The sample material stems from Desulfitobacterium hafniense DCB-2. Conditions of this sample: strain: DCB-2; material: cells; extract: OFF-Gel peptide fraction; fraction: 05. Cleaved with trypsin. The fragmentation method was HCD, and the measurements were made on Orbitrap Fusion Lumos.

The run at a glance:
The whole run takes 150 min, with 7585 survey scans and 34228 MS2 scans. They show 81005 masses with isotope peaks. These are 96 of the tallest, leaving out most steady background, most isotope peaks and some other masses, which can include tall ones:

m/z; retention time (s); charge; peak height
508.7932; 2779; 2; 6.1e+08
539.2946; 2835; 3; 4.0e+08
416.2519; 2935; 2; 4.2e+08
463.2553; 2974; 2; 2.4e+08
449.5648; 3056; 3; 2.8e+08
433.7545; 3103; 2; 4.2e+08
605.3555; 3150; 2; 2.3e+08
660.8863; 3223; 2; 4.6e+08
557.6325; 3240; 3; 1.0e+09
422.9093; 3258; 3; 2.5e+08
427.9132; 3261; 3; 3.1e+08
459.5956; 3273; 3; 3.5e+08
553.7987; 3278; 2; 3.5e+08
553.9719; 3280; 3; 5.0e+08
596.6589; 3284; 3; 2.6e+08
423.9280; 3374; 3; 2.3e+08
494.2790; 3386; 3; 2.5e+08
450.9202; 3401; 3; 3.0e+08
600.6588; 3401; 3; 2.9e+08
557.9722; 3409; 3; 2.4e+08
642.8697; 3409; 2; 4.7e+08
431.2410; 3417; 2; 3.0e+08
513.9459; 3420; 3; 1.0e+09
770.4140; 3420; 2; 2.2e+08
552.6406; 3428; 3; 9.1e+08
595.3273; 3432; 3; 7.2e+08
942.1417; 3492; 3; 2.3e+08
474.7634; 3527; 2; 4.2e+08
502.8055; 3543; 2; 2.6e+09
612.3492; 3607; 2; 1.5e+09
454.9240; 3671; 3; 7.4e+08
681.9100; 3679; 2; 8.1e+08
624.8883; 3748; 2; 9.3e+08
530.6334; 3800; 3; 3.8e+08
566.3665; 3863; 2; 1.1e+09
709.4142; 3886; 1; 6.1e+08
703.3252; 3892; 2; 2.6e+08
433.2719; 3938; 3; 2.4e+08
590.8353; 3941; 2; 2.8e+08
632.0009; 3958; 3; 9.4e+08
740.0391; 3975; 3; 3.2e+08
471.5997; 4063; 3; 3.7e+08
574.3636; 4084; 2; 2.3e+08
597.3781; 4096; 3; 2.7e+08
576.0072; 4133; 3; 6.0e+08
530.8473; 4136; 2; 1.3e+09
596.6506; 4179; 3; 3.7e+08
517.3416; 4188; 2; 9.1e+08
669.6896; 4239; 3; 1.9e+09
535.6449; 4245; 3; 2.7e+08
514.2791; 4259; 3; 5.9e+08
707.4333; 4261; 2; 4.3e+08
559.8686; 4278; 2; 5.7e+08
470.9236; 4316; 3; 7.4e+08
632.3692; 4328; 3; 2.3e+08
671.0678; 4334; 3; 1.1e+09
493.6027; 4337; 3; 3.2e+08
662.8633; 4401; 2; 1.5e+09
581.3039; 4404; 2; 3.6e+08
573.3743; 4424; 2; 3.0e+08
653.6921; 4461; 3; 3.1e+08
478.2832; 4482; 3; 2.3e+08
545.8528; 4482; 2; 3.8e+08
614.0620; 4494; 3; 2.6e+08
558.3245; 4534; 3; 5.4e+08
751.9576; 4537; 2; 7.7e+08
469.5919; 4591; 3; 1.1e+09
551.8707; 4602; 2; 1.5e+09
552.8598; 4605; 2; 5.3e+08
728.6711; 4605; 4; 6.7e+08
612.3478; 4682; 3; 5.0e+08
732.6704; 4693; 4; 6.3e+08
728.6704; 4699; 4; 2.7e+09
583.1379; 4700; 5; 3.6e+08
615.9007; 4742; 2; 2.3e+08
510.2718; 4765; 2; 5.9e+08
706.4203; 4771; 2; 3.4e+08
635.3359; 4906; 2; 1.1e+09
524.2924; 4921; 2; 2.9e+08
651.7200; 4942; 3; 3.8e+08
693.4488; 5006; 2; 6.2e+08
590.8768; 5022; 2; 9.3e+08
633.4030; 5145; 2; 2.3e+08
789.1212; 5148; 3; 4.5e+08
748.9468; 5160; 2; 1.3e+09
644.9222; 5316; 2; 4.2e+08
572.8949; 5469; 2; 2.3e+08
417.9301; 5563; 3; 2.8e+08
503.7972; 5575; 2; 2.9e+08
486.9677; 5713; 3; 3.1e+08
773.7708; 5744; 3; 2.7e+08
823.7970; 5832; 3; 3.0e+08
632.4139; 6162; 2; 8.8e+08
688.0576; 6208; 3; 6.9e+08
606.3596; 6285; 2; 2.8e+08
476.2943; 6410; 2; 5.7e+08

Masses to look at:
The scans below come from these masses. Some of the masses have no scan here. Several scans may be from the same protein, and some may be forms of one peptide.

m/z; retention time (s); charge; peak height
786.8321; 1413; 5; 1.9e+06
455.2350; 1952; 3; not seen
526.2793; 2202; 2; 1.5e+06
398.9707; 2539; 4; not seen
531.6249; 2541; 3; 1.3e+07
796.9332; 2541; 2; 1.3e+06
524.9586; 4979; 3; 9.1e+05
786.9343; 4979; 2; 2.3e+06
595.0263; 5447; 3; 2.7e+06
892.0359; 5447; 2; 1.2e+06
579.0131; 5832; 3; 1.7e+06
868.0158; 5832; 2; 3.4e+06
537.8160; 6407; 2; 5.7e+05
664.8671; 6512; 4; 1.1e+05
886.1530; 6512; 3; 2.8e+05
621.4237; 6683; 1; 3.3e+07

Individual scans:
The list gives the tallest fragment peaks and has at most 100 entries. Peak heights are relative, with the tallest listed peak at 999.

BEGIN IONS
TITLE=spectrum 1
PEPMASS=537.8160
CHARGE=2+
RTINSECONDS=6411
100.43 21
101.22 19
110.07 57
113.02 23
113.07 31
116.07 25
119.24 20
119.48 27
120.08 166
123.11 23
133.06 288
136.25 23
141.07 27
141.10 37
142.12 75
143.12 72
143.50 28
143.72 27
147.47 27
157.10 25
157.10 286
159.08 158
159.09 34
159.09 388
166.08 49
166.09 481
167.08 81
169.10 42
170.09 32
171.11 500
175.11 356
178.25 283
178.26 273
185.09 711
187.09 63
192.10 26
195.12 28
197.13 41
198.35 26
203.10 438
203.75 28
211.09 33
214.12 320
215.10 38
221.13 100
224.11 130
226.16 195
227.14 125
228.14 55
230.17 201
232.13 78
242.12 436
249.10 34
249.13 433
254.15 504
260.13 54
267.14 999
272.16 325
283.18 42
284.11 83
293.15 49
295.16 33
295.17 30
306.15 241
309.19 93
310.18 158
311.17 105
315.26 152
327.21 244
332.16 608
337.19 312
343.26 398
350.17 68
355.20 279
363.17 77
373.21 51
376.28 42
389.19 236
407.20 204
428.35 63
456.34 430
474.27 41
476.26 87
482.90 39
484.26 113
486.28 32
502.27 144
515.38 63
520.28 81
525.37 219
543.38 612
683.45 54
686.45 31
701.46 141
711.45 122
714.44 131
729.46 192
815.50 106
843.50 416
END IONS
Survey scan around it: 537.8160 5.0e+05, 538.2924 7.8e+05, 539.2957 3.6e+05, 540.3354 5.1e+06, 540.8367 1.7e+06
What each peak is: y1 at 133.06, imm(W) at 159.09, y2-H2O at 214.12, y2-NH3 at 215.10, tag ion at 230.17, y2 at 232.13, a1 at 315.26, b1 at 343.26, a2 at 428.35, b2 at 456.34, a3 at 515.38, b3-H2O at 525.37, b3 at 543.38, a4 at 701.46, b4-H2O at 711.45, b4 at 729.46, a5 at 815.50, b5 at 843.50
Peptide call: (+229.16)-LISWNVN (confidence 98%)
From: Exodeoxyribonuclease III Xth (Dhaf_4586, B8FWT9)

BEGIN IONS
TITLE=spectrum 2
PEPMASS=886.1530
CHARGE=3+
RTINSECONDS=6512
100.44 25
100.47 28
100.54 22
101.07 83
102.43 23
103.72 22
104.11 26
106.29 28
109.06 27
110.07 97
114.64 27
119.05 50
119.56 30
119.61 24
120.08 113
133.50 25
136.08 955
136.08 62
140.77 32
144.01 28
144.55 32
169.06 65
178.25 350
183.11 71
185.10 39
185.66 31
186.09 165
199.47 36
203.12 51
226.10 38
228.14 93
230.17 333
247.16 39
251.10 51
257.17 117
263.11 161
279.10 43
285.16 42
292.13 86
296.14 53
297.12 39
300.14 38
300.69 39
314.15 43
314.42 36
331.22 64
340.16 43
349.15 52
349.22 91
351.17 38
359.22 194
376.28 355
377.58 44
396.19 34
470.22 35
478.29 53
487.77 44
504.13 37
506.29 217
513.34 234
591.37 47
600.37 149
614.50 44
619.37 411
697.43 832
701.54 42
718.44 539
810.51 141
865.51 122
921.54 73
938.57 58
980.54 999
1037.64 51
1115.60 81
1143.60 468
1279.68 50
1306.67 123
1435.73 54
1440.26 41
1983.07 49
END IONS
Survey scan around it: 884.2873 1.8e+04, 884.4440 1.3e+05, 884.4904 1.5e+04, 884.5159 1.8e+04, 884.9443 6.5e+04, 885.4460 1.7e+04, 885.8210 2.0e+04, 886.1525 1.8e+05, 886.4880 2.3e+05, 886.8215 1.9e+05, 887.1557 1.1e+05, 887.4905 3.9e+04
What each peak is: imm(Q) at 101.07, imm(H) at 110.07, imm(F) at 120.08, imm(Y) at 136.08, QG internal at 186.09, QV internal at 228.14, tag ion at 230.17, DY-CO internal at 251.10, y2++ at 257.17, FD internal at 263.11, DY internal at 279.10, GQV internal at 285.16, YQ internal at 292.13, y3++ at 300.69, QGQ internal at 314.15, a1 at 331.22, YQG internal at 349.15, y4++ at 349.22, b1 at 359.22, y1 at 376.28, a2 at 478.29, b2 at 506.29, y2 at 513.34, a3 at 591.37, y3 at 600.37, b3 at 619.37, y4 at 697.43, b4 at 718.44, y5 at 810.51, b5 at 865.51, y6-NH3 at 921.54, y6 at 938.57, b6 at 980.54, y7 at 1037.64, a7 at 1115.60, b7 at 1143.60, b8 at 1306.67
Peptide call: (+229.16)-EFLVFDYYQGQVQLPSHK(+229.16) (confidence 99%)
From: Hydrolase (Dhaf_4886, B8G0E4)

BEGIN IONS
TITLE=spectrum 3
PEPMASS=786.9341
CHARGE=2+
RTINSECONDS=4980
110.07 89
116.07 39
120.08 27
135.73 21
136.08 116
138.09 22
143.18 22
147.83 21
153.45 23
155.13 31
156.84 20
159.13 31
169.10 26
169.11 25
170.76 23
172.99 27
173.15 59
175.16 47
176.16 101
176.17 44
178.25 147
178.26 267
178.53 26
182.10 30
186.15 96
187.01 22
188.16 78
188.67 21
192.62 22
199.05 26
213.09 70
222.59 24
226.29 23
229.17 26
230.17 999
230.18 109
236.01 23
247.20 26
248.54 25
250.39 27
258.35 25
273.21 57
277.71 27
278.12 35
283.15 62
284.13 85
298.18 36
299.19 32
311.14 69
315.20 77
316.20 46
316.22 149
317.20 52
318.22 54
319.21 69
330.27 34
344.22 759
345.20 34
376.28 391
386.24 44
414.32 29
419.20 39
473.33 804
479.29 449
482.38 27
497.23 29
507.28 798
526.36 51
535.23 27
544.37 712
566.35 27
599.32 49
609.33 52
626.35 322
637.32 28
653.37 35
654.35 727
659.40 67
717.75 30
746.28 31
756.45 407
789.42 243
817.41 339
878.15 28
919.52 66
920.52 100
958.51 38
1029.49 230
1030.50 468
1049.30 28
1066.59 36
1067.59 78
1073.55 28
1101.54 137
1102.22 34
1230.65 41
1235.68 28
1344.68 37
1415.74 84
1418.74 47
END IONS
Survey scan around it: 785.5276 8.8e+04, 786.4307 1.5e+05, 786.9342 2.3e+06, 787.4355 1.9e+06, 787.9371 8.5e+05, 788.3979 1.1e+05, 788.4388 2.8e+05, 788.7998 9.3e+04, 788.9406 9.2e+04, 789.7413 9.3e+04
What each peak is: imm(F) at 120.08, imm(Y) at 136.08, AP internal at 169.10, PD internal at 213.09, tag ion at 230.17, YF-CO internal at 283.15, PDA internal at 284.13, YF internal at 311.14, a1 at 316.22, b1 at 344.22, y1 at 376.28, y2 at 473.33, a2 at 479.29, b2 at 507.28, y3-H2O at 526.36, y3 at 544.37, a3 at 626.35, b3-NH3 at 637.32, b3 at 654.35, y4 at 659.40, y5 at 756.45, a4 at 789.42, b4 at 817.41, y6 at 919.52, b6 at 1029.49, y7 at 1066.59
Peptide call: (+229.16)-NYFYPDAPK(+229.16) (confidence 99%)
From: Aspartyl/glutamyl-tRNA(Asn/Gln) amidotransferase subunit B (gatB, B8FP47)

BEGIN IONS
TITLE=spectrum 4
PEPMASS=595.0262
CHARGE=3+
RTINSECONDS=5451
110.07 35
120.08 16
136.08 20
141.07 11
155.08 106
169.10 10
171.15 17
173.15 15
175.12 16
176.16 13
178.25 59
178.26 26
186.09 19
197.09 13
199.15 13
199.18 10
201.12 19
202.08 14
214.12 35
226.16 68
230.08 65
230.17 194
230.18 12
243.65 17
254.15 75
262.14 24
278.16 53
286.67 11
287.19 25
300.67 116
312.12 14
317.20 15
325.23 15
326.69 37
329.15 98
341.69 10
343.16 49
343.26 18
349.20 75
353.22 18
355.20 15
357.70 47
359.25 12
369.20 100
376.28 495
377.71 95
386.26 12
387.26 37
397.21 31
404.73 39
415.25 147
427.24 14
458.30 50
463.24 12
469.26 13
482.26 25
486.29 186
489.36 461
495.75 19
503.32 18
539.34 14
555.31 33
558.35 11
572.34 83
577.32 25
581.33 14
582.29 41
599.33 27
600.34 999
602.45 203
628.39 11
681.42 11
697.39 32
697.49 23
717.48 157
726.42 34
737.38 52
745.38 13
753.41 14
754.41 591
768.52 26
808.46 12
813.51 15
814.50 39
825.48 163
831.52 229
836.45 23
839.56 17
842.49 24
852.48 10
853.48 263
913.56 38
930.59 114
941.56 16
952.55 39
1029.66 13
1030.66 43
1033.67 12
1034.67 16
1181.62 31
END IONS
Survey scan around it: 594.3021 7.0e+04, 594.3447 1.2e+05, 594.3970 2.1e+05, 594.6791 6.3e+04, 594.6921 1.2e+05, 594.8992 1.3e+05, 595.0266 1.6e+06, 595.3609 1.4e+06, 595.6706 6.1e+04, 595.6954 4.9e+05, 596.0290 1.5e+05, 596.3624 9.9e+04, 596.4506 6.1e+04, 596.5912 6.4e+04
What each peak is: PG internal at 155.08, VV-CO internal at 171.15, AN internal at 186.09, VV internal at 199.15, ND-CO internal at 202.08, VN internal at 214.12, ND internal at 230.08, tag ion at 230.17, PGV internal at 254.15, b1 at 287.19, VND internal at 329.15, NDL internal at 343.16, PGVV internal at 353.22, y1-NH3 at 359.25, y1 at 376.28, a2 at 387.26, b2 at 415.25, a3 at 458.30, b3-NH3 at 469.26, b3 at 486.29, y2 at 489.36, a4 at 572.34, PGVVND internal at 582.29, b4 at 600.34, y3 at 602.45, b5 at 697.39, y4 at 717.48, a6 at 726.42, b6-NH3 at 737.38, b6 at 754.41, y5-H2O at 813.51, y5-NH3 at 814.50, a7 at 825.48, y5 at 831.52, b7-NH3 at 836.45, b7 at 853.48, y6-NH3 at 913.56, y6 at 930.59, b8 at 952.55, y7 at 1029.66, b10 at 1181.62
Peptide call: (+229.16)-GQANPGVVNDLLK(+229.16) (confidence 99%)
From: Aspartyl/glutamyl-tRNA(Asn/Gln) amidotransferase subunit B (gatB, B8FP47)

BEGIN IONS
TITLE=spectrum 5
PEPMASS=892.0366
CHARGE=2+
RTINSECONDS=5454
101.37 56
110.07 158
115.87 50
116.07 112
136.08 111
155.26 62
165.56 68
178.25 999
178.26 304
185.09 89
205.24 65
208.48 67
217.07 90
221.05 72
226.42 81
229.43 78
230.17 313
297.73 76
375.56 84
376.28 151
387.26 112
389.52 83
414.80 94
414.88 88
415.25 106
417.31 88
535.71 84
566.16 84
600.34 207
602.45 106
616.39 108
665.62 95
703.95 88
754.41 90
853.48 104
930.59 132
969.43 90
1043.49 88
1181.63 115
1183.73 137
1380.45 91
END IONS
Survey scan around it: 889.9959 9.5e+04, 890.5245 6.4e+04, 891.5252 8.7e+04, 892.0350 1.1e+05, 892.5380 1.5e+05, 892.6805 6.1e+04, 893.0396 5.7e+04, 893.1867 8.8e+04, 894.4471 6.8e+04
Same neutral mass as scan 4, at another charge and at about the same time. Recurring here: that scan's b2, b4, b6, b7, b10, y1, y3 and y6.
What each peak is: tag ion at 230.17, y1 at 376.28, a2 at 387.26, b2 at 415.25, b4 at 600.34, y3 at 602.45, b6 at 754.41, b7 at 853.48, y6 at 930.59, b10 at 1181.63, y9 at 1183.73
Peptide call: (+229.16)-GQANPGVVNDLLK(+229.16) (confidence 99%)
From: Aspartyl/glutamyl-tRNA(Asn/Gln) amidotransferase subunit B (gatB, B8FP47)

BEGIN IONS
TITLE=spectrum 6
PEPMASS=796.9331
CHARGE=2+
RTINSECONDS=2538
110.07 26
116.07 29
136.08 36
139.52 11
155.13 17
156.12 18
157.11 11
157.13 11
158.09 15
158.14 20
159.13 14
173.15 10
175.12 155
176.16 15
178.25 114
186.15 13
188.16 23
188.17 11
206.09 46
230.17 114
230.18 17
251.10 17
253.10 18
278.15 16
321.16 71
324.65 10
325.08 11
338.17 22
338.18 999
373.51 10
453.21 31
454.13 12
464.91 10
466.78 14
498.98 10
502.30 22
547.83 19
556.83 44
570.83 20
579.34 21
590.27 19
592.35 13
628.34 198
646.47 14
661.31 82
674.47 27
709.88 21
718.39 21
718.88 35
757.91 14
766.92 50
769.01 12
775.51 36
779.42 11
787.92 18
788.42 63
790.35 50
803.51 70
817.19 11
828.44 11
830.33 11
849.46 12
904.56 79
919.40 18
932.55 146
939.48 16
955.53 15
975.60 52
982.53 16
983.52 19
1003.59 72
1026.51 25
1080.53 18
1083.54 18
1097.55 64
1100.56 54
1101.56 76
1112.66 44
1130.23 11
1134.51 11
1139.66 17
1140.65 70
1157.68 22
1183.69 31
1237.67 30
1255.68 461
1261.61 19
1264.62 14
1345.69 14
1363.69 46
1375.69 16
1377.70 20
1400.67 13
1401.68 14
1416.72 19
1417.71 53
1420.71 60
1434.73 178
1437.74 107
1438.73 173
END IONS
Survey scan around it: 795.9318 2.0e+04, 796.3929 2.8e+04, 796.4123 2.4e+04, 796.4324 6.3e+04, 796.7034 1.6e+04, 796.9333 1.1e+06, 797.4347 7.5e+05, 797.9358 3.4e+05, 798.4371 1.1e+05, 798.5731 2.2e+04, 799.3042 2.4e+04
What each peak is: imm(H) at 110.07, imm(Y) at 136.08, y1-H2O at 157.11, y1-NH3 at 158.09, y1 at 175.12, tag ion at 230.17, HD internal at 253.10, y2-NH3 at 321.16, y2 at 338.18, y3 at 453.21, b4++ at 466.78, b5++ at 502.30, b6++ at 570.83, y4 at 590.27, b7++ at 628.34, a2 at 646.47, y5 at 661.31, b2 at 674.47, b8++ at 709.88, a3 at 775.51, p-H2O++ at 787.92, p-NH3++ at 788.42, y6 at 790.35, b3 at 803.51, a4 at 904.56, y7 at 919.40, b4 at 932.55, a5 at 975.60, b5 at 1003.59, a6 at 1112.66, b6 at 1140.65, b7-H2O at 1237.67, b7 at 1255.68
Peptide call: (+229.16)-SK(+229.16)EEAHDYR (confidence 99%)
From: Aspartyl/glutamyl-tRNA(Asn/Gln) amidotransferase subunit B (gatB, B8FP47)

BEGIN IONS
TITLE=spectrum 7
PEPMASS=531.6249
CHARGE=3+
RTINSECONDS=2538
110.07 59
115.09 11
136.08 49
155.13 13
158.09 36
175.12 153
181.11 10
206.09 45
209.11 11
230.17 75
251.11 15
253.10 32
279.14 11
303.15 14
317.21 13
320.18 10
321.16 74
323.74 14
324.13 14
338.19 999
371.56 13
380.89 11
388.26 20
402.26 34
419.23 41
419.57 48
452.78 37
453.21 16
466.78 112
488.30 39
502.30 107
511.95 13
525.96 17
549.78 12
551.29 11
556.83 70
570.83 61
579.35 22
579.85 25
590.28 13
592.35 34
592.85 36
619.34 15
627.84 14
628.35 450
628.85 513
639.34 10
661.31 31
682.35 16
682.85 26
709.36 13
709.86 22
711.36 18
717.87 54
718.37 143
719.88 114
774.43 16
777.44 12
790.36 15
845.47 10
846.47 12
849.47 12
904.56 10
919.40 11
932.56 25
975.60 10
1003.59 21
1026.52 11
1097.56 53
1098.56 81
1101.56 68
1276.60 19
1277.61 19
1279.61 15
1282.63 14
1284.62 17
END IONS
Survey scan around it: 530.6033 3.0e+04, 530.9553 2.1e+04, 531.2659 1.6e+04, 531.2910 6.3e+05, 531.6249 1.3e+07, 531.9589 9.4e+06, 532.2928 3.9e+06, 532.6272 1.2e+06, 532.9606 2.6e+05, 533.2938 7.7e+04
Same neutral mass as scan 6, in a different charge state and at about the same time. Recurring here: that scan's b7++, y1, y2, y3, y4, y5, y6 and y7.
What each peak is: imm(H) at 110.07, imm(Y) at 136.08, y1-NH3 at 158.09, y1 at 175.12, AH-CO internal at 181.11, AH internal at 209.11, tag ion at 230.17, HD internal at 253.10, b1 at 317.21, y2-H2O at 320.18, y2-NH3 at 321.16, AHD internal at 324.13, y2 at 338.19, b3++ at 402.26, y3 at 453.21, b4++ at 466.78, b5++ at 502.30, b6++ at 570.83, y4 at 590.28, b7-H2O++ at 619.34, b7++ at 628.35, b7++ 13C at 628.85, y5 at 661.31, y6 at 790.36, a4 at 904.56, y7 at 919.40, b4 at 932.56, a5 at 975.60, b5 at 1003.59
Peptide call: (+229.16)-SK(+229.16)EEAHDYR (confidence 99%)
From: Aspartyl/glutamyl-tRNA(Asn/Gln) amidotransferase subunit B (gatB, B8FP47)

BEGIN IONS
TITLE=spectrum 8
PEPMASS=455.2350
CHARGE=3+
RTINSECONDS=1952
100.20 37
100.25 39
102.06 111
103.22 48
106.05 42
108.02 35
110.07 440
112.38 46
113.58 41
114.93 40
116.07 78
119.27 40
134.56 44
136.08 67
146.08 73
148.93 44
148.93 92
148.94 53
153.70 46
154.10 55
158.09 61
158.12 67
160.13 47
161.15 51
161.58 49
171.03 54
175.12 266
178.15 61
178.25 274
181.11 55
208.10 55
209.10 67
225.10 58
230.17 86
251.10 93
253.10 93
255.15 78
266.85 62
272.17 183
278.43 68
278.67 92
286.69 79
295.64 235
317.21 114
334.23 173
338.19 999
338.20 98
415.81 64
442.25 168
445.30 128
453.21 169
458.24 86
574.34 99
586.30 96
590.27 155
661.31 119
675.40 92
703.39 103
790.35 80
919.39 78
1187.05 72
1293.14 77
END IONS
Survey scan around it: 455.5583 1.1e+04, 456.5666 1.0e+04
Against scan 6, the neutral mass is about 229.17 Da lighter. The peaks in common include scan 6's y1, y2, y3, y4, y5, y6 and y7. Moved by the same mass: scan 6's b2 to 445.30, b3 to 574.34, b4 to 703.39.
What each peak is: imm(E) at 102.06, imm(H) at 110.07, imm(Y) at 136.08, y1-NH3 at 158.09, y1 at 175.12, AH-CO internal at 181.11, AH internal at 209.10, HD-CO internal at 225.10, tag ion at 230.17, HD internal at 253.10, b3-H2O++ at 278.67, y4++ at 295.64, y2 at 338.19, b2 at 445.30, y3 at 453.21, b3 at 574.34, y4 at 590.27, y5 at 661.31, a4 at 675.40, b4 at 703.39, y6 at 790.35, y7 at 919.39
Peptide call: SK(+229.16)EEAHDYR (confidence 99%)
From: Aspartyl/glutamyl-tRNA(Asn/Gln) amidotransferase subunit B (gatB, B8FP47)

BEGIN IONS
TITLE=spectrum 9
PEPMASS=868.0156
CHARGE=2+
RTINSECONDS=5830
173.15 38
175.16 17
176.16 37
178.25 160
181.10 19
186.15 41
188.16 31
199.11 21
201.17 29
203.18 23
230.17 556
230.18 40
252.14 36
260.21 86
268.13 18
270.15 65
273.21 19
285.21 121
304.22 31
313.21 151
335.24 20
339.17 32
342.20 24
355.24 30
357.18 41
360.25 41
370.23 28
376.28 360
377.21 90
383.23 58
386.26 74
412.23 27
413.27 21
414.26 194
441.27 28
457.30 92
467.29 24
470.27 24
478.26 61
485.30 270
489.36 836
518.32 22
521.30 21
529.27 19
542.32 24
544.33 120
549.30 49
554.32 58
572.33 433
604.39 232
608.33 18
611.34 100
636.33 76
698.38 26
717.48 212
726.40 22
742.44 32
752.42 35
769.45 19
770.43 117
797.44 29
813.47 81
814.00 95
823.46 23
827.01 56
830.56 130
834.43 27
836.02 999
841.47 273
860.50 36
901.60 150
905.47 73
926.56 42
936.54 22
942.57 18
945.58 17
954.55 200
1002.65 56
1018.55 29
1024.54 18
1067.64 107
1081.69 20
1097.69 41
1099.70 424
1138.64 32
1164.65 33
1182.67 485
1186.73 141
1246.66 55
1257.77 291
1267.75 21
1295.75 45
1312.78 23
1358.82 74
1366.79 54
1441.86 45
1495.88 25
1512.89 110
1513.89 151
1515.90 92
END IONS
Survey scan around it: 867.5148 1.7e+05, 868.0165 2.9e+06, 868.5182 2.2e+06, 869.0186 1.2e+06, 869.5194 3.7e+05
What each peak is: tag ion at 230.17, PTA-H2O internal at 252.14, PTA internal at 270.15, ILD internal at 342.20, TASP internal at 357.18, y1 at 376.28, b1 at 377.21, PTAI internal at 383.23, b2-CH4SO at 414.26, b2 at 478.26, b3-CH4SO at 485.30, y2 at 489.36, a3 at 521.30, b3 at 549.30, b4-CH4SO at 572.33, y3 at 604.39, a4 at 608.33, PTAILD internal at 611.34, b4 at 636.33, y4 at 717.48, b6-CH4SO at 770.43, y5 at 830.56, b6 at 834.43, p-CH4SO++ at 836.02, b7-CH4SO at 841.47, y6 at 901.60, b7 at 905.47, b8-CH4SO at 954.55, y7 at 1002.65, b8 at 1018.55, b9-CH4SO at 1067.64, y8-H2O at 1081.69, y8 at 1099.70, b10-CH4SO at 1182.67, y9 at 1186.73, b10 at 1246.66, y10 at 1257.77, b11-CH4SO at 1295.75, y11 at 1358.82
Peptide call: (+229.16)-M(+15.99)TASPTAILDIK(+229.16) (confidence 99%)
From: Hydrolase (Dhaf_4886, B8G0E4)

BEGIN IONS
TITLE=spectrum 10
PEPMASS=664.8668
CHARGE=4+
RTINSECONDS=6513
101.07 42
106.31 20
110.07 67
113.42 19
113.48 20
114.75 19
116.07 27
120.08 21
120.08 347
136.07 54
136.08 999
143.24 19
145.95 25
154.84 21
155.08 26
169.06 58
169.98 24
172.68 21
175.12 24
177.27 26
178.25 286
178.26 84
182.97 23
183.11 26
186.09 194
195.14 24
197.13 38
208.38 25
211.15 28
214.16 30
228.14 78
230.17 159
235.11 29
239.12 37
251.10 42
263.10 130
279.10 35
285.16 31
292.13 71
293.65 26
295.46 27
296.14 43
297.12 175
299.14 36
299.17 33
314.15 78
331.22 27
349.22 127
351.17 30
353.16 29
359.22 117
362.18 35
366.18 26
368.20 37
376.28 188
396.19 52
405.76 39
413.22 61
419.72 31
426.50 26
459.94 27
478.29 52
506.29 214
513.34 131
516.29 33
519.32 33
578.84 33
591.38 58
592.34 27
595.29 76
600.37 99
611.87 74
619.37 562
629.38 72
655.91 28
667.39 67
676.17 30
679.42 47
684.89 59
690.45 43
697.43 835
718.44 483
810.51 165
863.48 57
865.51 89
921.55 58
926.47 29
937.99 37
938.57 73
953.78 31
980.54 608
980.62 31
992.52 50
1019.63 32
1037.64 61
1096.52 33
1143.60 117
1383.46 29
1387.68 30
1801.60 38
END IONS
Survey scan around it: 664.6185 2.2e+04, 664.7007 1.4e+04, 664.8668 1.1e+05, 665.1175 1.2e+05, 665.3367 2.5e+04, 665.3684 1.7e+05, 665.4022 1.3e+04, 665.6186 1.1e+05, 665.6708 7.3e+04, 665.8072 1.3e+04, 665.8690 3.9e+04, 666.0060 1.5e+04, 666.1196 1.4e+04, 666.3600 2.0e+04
The same neutral mass as scan 2, in a different charge state and at about the same time. Recurring here: that scan's y1, y2, y3, y4, y4++, y5, y6 and y7.
What each peak is: imm(Q) at 101.07, imm(H) at 110.07, imm(F) at 120.08, imm(Y) at 136.08, QG internal at 186.09, LP internal at 211.15, QV internal at 228.14, tag ion at 230.17, FD-CO internal at 235.11, DY-CO internal at 251.10, FD internal at 263.10, DY internal at 279.10, GQV internal at 285.16, YQ internal at 292.13, QGQ internal at 314.15, a1 at 331.22, y4++ at 349.22, b1 at 359.22, VFD internal at 362.18, y1 at 376.28, y5++ at 405.76, QGQV internal at 413.22, a2 at 478.29, b2 at 506.29, y2 at 513.34, y7++ at 519.32, a3 at 591.38, y3 at 600.37, y9++ at 611.87, b3 at 619.37, y10-NH3++ at 667.39, y4-H2O at 679.42, a4 at 690.45, y4 at 697.43, b4 at 718.44, y5 at 810.51, b5 at 865.51, y6-NH3 at 921.55, y6 at 938.57, b6 at 980.54, y7-H2O at 1019.63, y7 at 1037.64, b7 at 1143.60
Peptide call: (+229.16)-EFLVFDYYQGQVQLPSHK(+229.16) (confidence 99%)
From: Hydrolase (Dhaf_4886, B8G0E4)

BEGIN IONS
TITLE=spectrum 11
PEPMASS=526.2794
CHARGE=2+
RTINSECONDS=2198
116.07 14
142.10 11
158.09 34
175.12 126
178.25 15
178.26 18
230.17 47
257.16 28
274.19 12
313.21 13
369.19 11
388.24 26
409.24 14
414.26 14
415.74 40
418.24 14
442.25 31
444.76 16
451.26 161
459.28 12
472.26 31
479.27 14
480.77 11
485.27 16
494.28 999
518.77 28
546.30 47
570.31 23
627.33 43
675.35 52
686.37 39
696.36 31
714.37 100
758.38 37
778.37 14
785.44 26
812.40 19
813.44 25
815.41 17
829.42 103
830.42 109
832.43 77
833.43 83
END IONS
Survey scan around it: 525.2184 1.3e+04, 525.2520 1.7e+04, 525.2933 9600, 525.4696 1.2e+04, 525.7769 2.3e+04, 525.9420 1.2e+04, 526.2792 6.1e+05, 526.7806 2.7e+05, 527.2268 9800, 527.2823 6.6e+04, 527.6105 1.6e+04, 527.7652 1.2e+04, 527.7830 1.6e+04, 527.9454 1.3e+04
What each peak is: y1-NH3 at 158.09, y1 at 175.12, tag ion at 230.17, y2-NH3 at 257.16, y2 at 274.19, y4 at 418.24, b2-CH4SO at 442.25, p-CH4SO++ at 494.28, y5 at 546.30, b3-CH4SO at 570.31, b4-CH4SO at 627.33, y6 at 675.35, b5-CH4SO at 714.37, b5 at 778.37, b6-CH4SO at 813.44
Peptide call: (+229.16)-M(+15.99)EQGSVR (confidence 90%)
From: Aspartyl/glutamyl-tRNA(Asn/Gln) amidotransferase subunit B (gatB, B8FP47)

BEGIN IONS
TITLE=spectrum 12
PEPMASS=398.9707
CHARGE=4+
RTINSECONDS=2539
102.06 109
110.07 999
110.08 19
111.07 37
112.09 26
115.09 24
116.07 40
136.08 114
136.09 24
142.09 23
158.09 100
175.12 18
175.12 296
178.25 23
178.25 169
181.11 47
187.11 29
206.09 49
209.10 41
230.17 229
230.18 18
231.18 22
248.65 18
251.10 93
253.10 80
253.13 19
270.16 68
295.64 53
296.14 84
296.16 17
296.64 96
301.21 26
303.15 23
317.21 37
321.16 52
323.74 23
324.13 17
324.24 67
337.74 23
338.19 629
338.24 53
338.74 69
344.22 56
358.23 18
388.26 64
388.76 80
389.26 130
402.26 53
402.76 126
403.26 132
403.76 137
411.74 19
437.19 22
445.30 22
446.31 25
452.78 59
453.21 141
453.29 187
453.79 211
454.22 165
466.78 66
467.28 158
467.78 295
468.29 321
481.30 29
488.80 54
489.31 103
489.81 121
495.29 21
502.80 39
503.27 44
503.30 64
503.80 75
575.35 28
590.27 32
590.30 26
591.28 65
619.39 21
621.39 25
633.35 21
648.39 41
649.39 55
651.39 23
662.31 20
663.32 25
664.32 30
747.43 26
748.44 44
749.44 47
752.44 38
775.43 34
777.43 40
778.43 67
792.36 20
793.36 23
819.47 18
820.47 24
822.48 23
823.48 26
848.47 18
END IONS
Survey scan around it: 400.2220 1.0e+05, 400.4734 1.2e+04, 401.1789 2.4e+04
Same neutral mass as scan 7, at another charge and at about the same time. Recurring here: that scan's b1, b3++, b4++, y1, y2, y3 and y4.
What each peak is: imm(E) at 102.06, imm(H) at 110.07, imm(R-NH3) at 112.09, imm(Y) at 136.08, y1-NH3 at 158.09, y1 at 175.12, tag ion at 230.17, y4++ at 295.64, b1 at 317.21, y2-NH3 at 321.16, AHD internal at 324.13, b2++ at 337.74, y2 at 338.19, b3++ at 402.26, y3 at 453.21, b4++ at 466.78, y4 at 590.27
Peptide call: (+229.16)-SK(+229.16)EEAHDYR (confidence 99%)
From: Aspartyl/glutamyl-tRNA(Asn/Gln) amidotransferase subunit B (gatB, B8FP47)

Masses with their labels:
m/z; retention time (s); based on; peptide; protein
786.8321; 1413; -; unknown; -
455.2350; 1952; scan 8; SK(+229.16)EEAHDYR; gatB
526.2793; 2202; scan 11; (+229.16)-M(+15.99)EQGSVR; gatB
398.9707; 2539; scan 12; (+229.16)-SK(+229.16)EEAHDYR; gatB
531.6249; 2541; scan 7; (+229.16)-SK(+229.16)EEAHDYR; gatB
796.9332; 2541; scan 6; (+229.16)-SK(+229.16)EEAHDYR; gatB
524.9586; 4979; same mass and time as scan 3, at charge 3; (+229.16)-NYFYPDAPK(+229.16); gatB
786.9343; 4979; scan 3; (+229.16)-NYFYPDAPK(+229.16); gatB
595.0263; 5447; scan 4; (+229.16)-GQANPGVVNDLLK(+229.16); gatB
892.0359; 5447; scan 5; (+229.16)-GQANPGVVNDLLK(+229.16); gatB
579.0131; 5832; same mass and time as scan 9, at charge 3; (+229.16)-M(+15.99)TASPTAILDIK(+229.16); Hydrolase (B8G0E4)
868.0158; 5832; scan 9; (+229.16)-M(+15.99)TASPTAILDIK(+229.16); Hydrolase (B8G0E4)
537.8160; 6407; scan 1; (+229.16)-LISWNVN; Exodeoxyribonuclease III Xth (B8FWT9)
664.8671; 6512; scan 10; (+229.16)-EFLVFDYYQGQVQLPSHK(+229.16); Hydrolase (B8G0E4)
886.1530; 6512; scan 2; (+229.16)-EFLVFDYYQGQVQLPSHK(+229.16); Hydrolase (B8G0E4)
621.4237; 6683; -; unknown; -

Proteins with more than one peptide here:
- Scans 2, 9 and 10: 2 peptides of Hydrolase (Dhaf_4886, B8G0E4). These scans cover residues 27-44 and 221-232 of its 240 residues.
- Scans 3, 4, 5, 6, 7, 8, 11 and 12: 4 peptides of Aspartyl/glutamyl-tRNA(Asn/Gln) amidotransferase subunit B (gatB, B8FP47). These scans cover residues 84-92, 194-200, 270-278 and 466-478 of its 484 residues.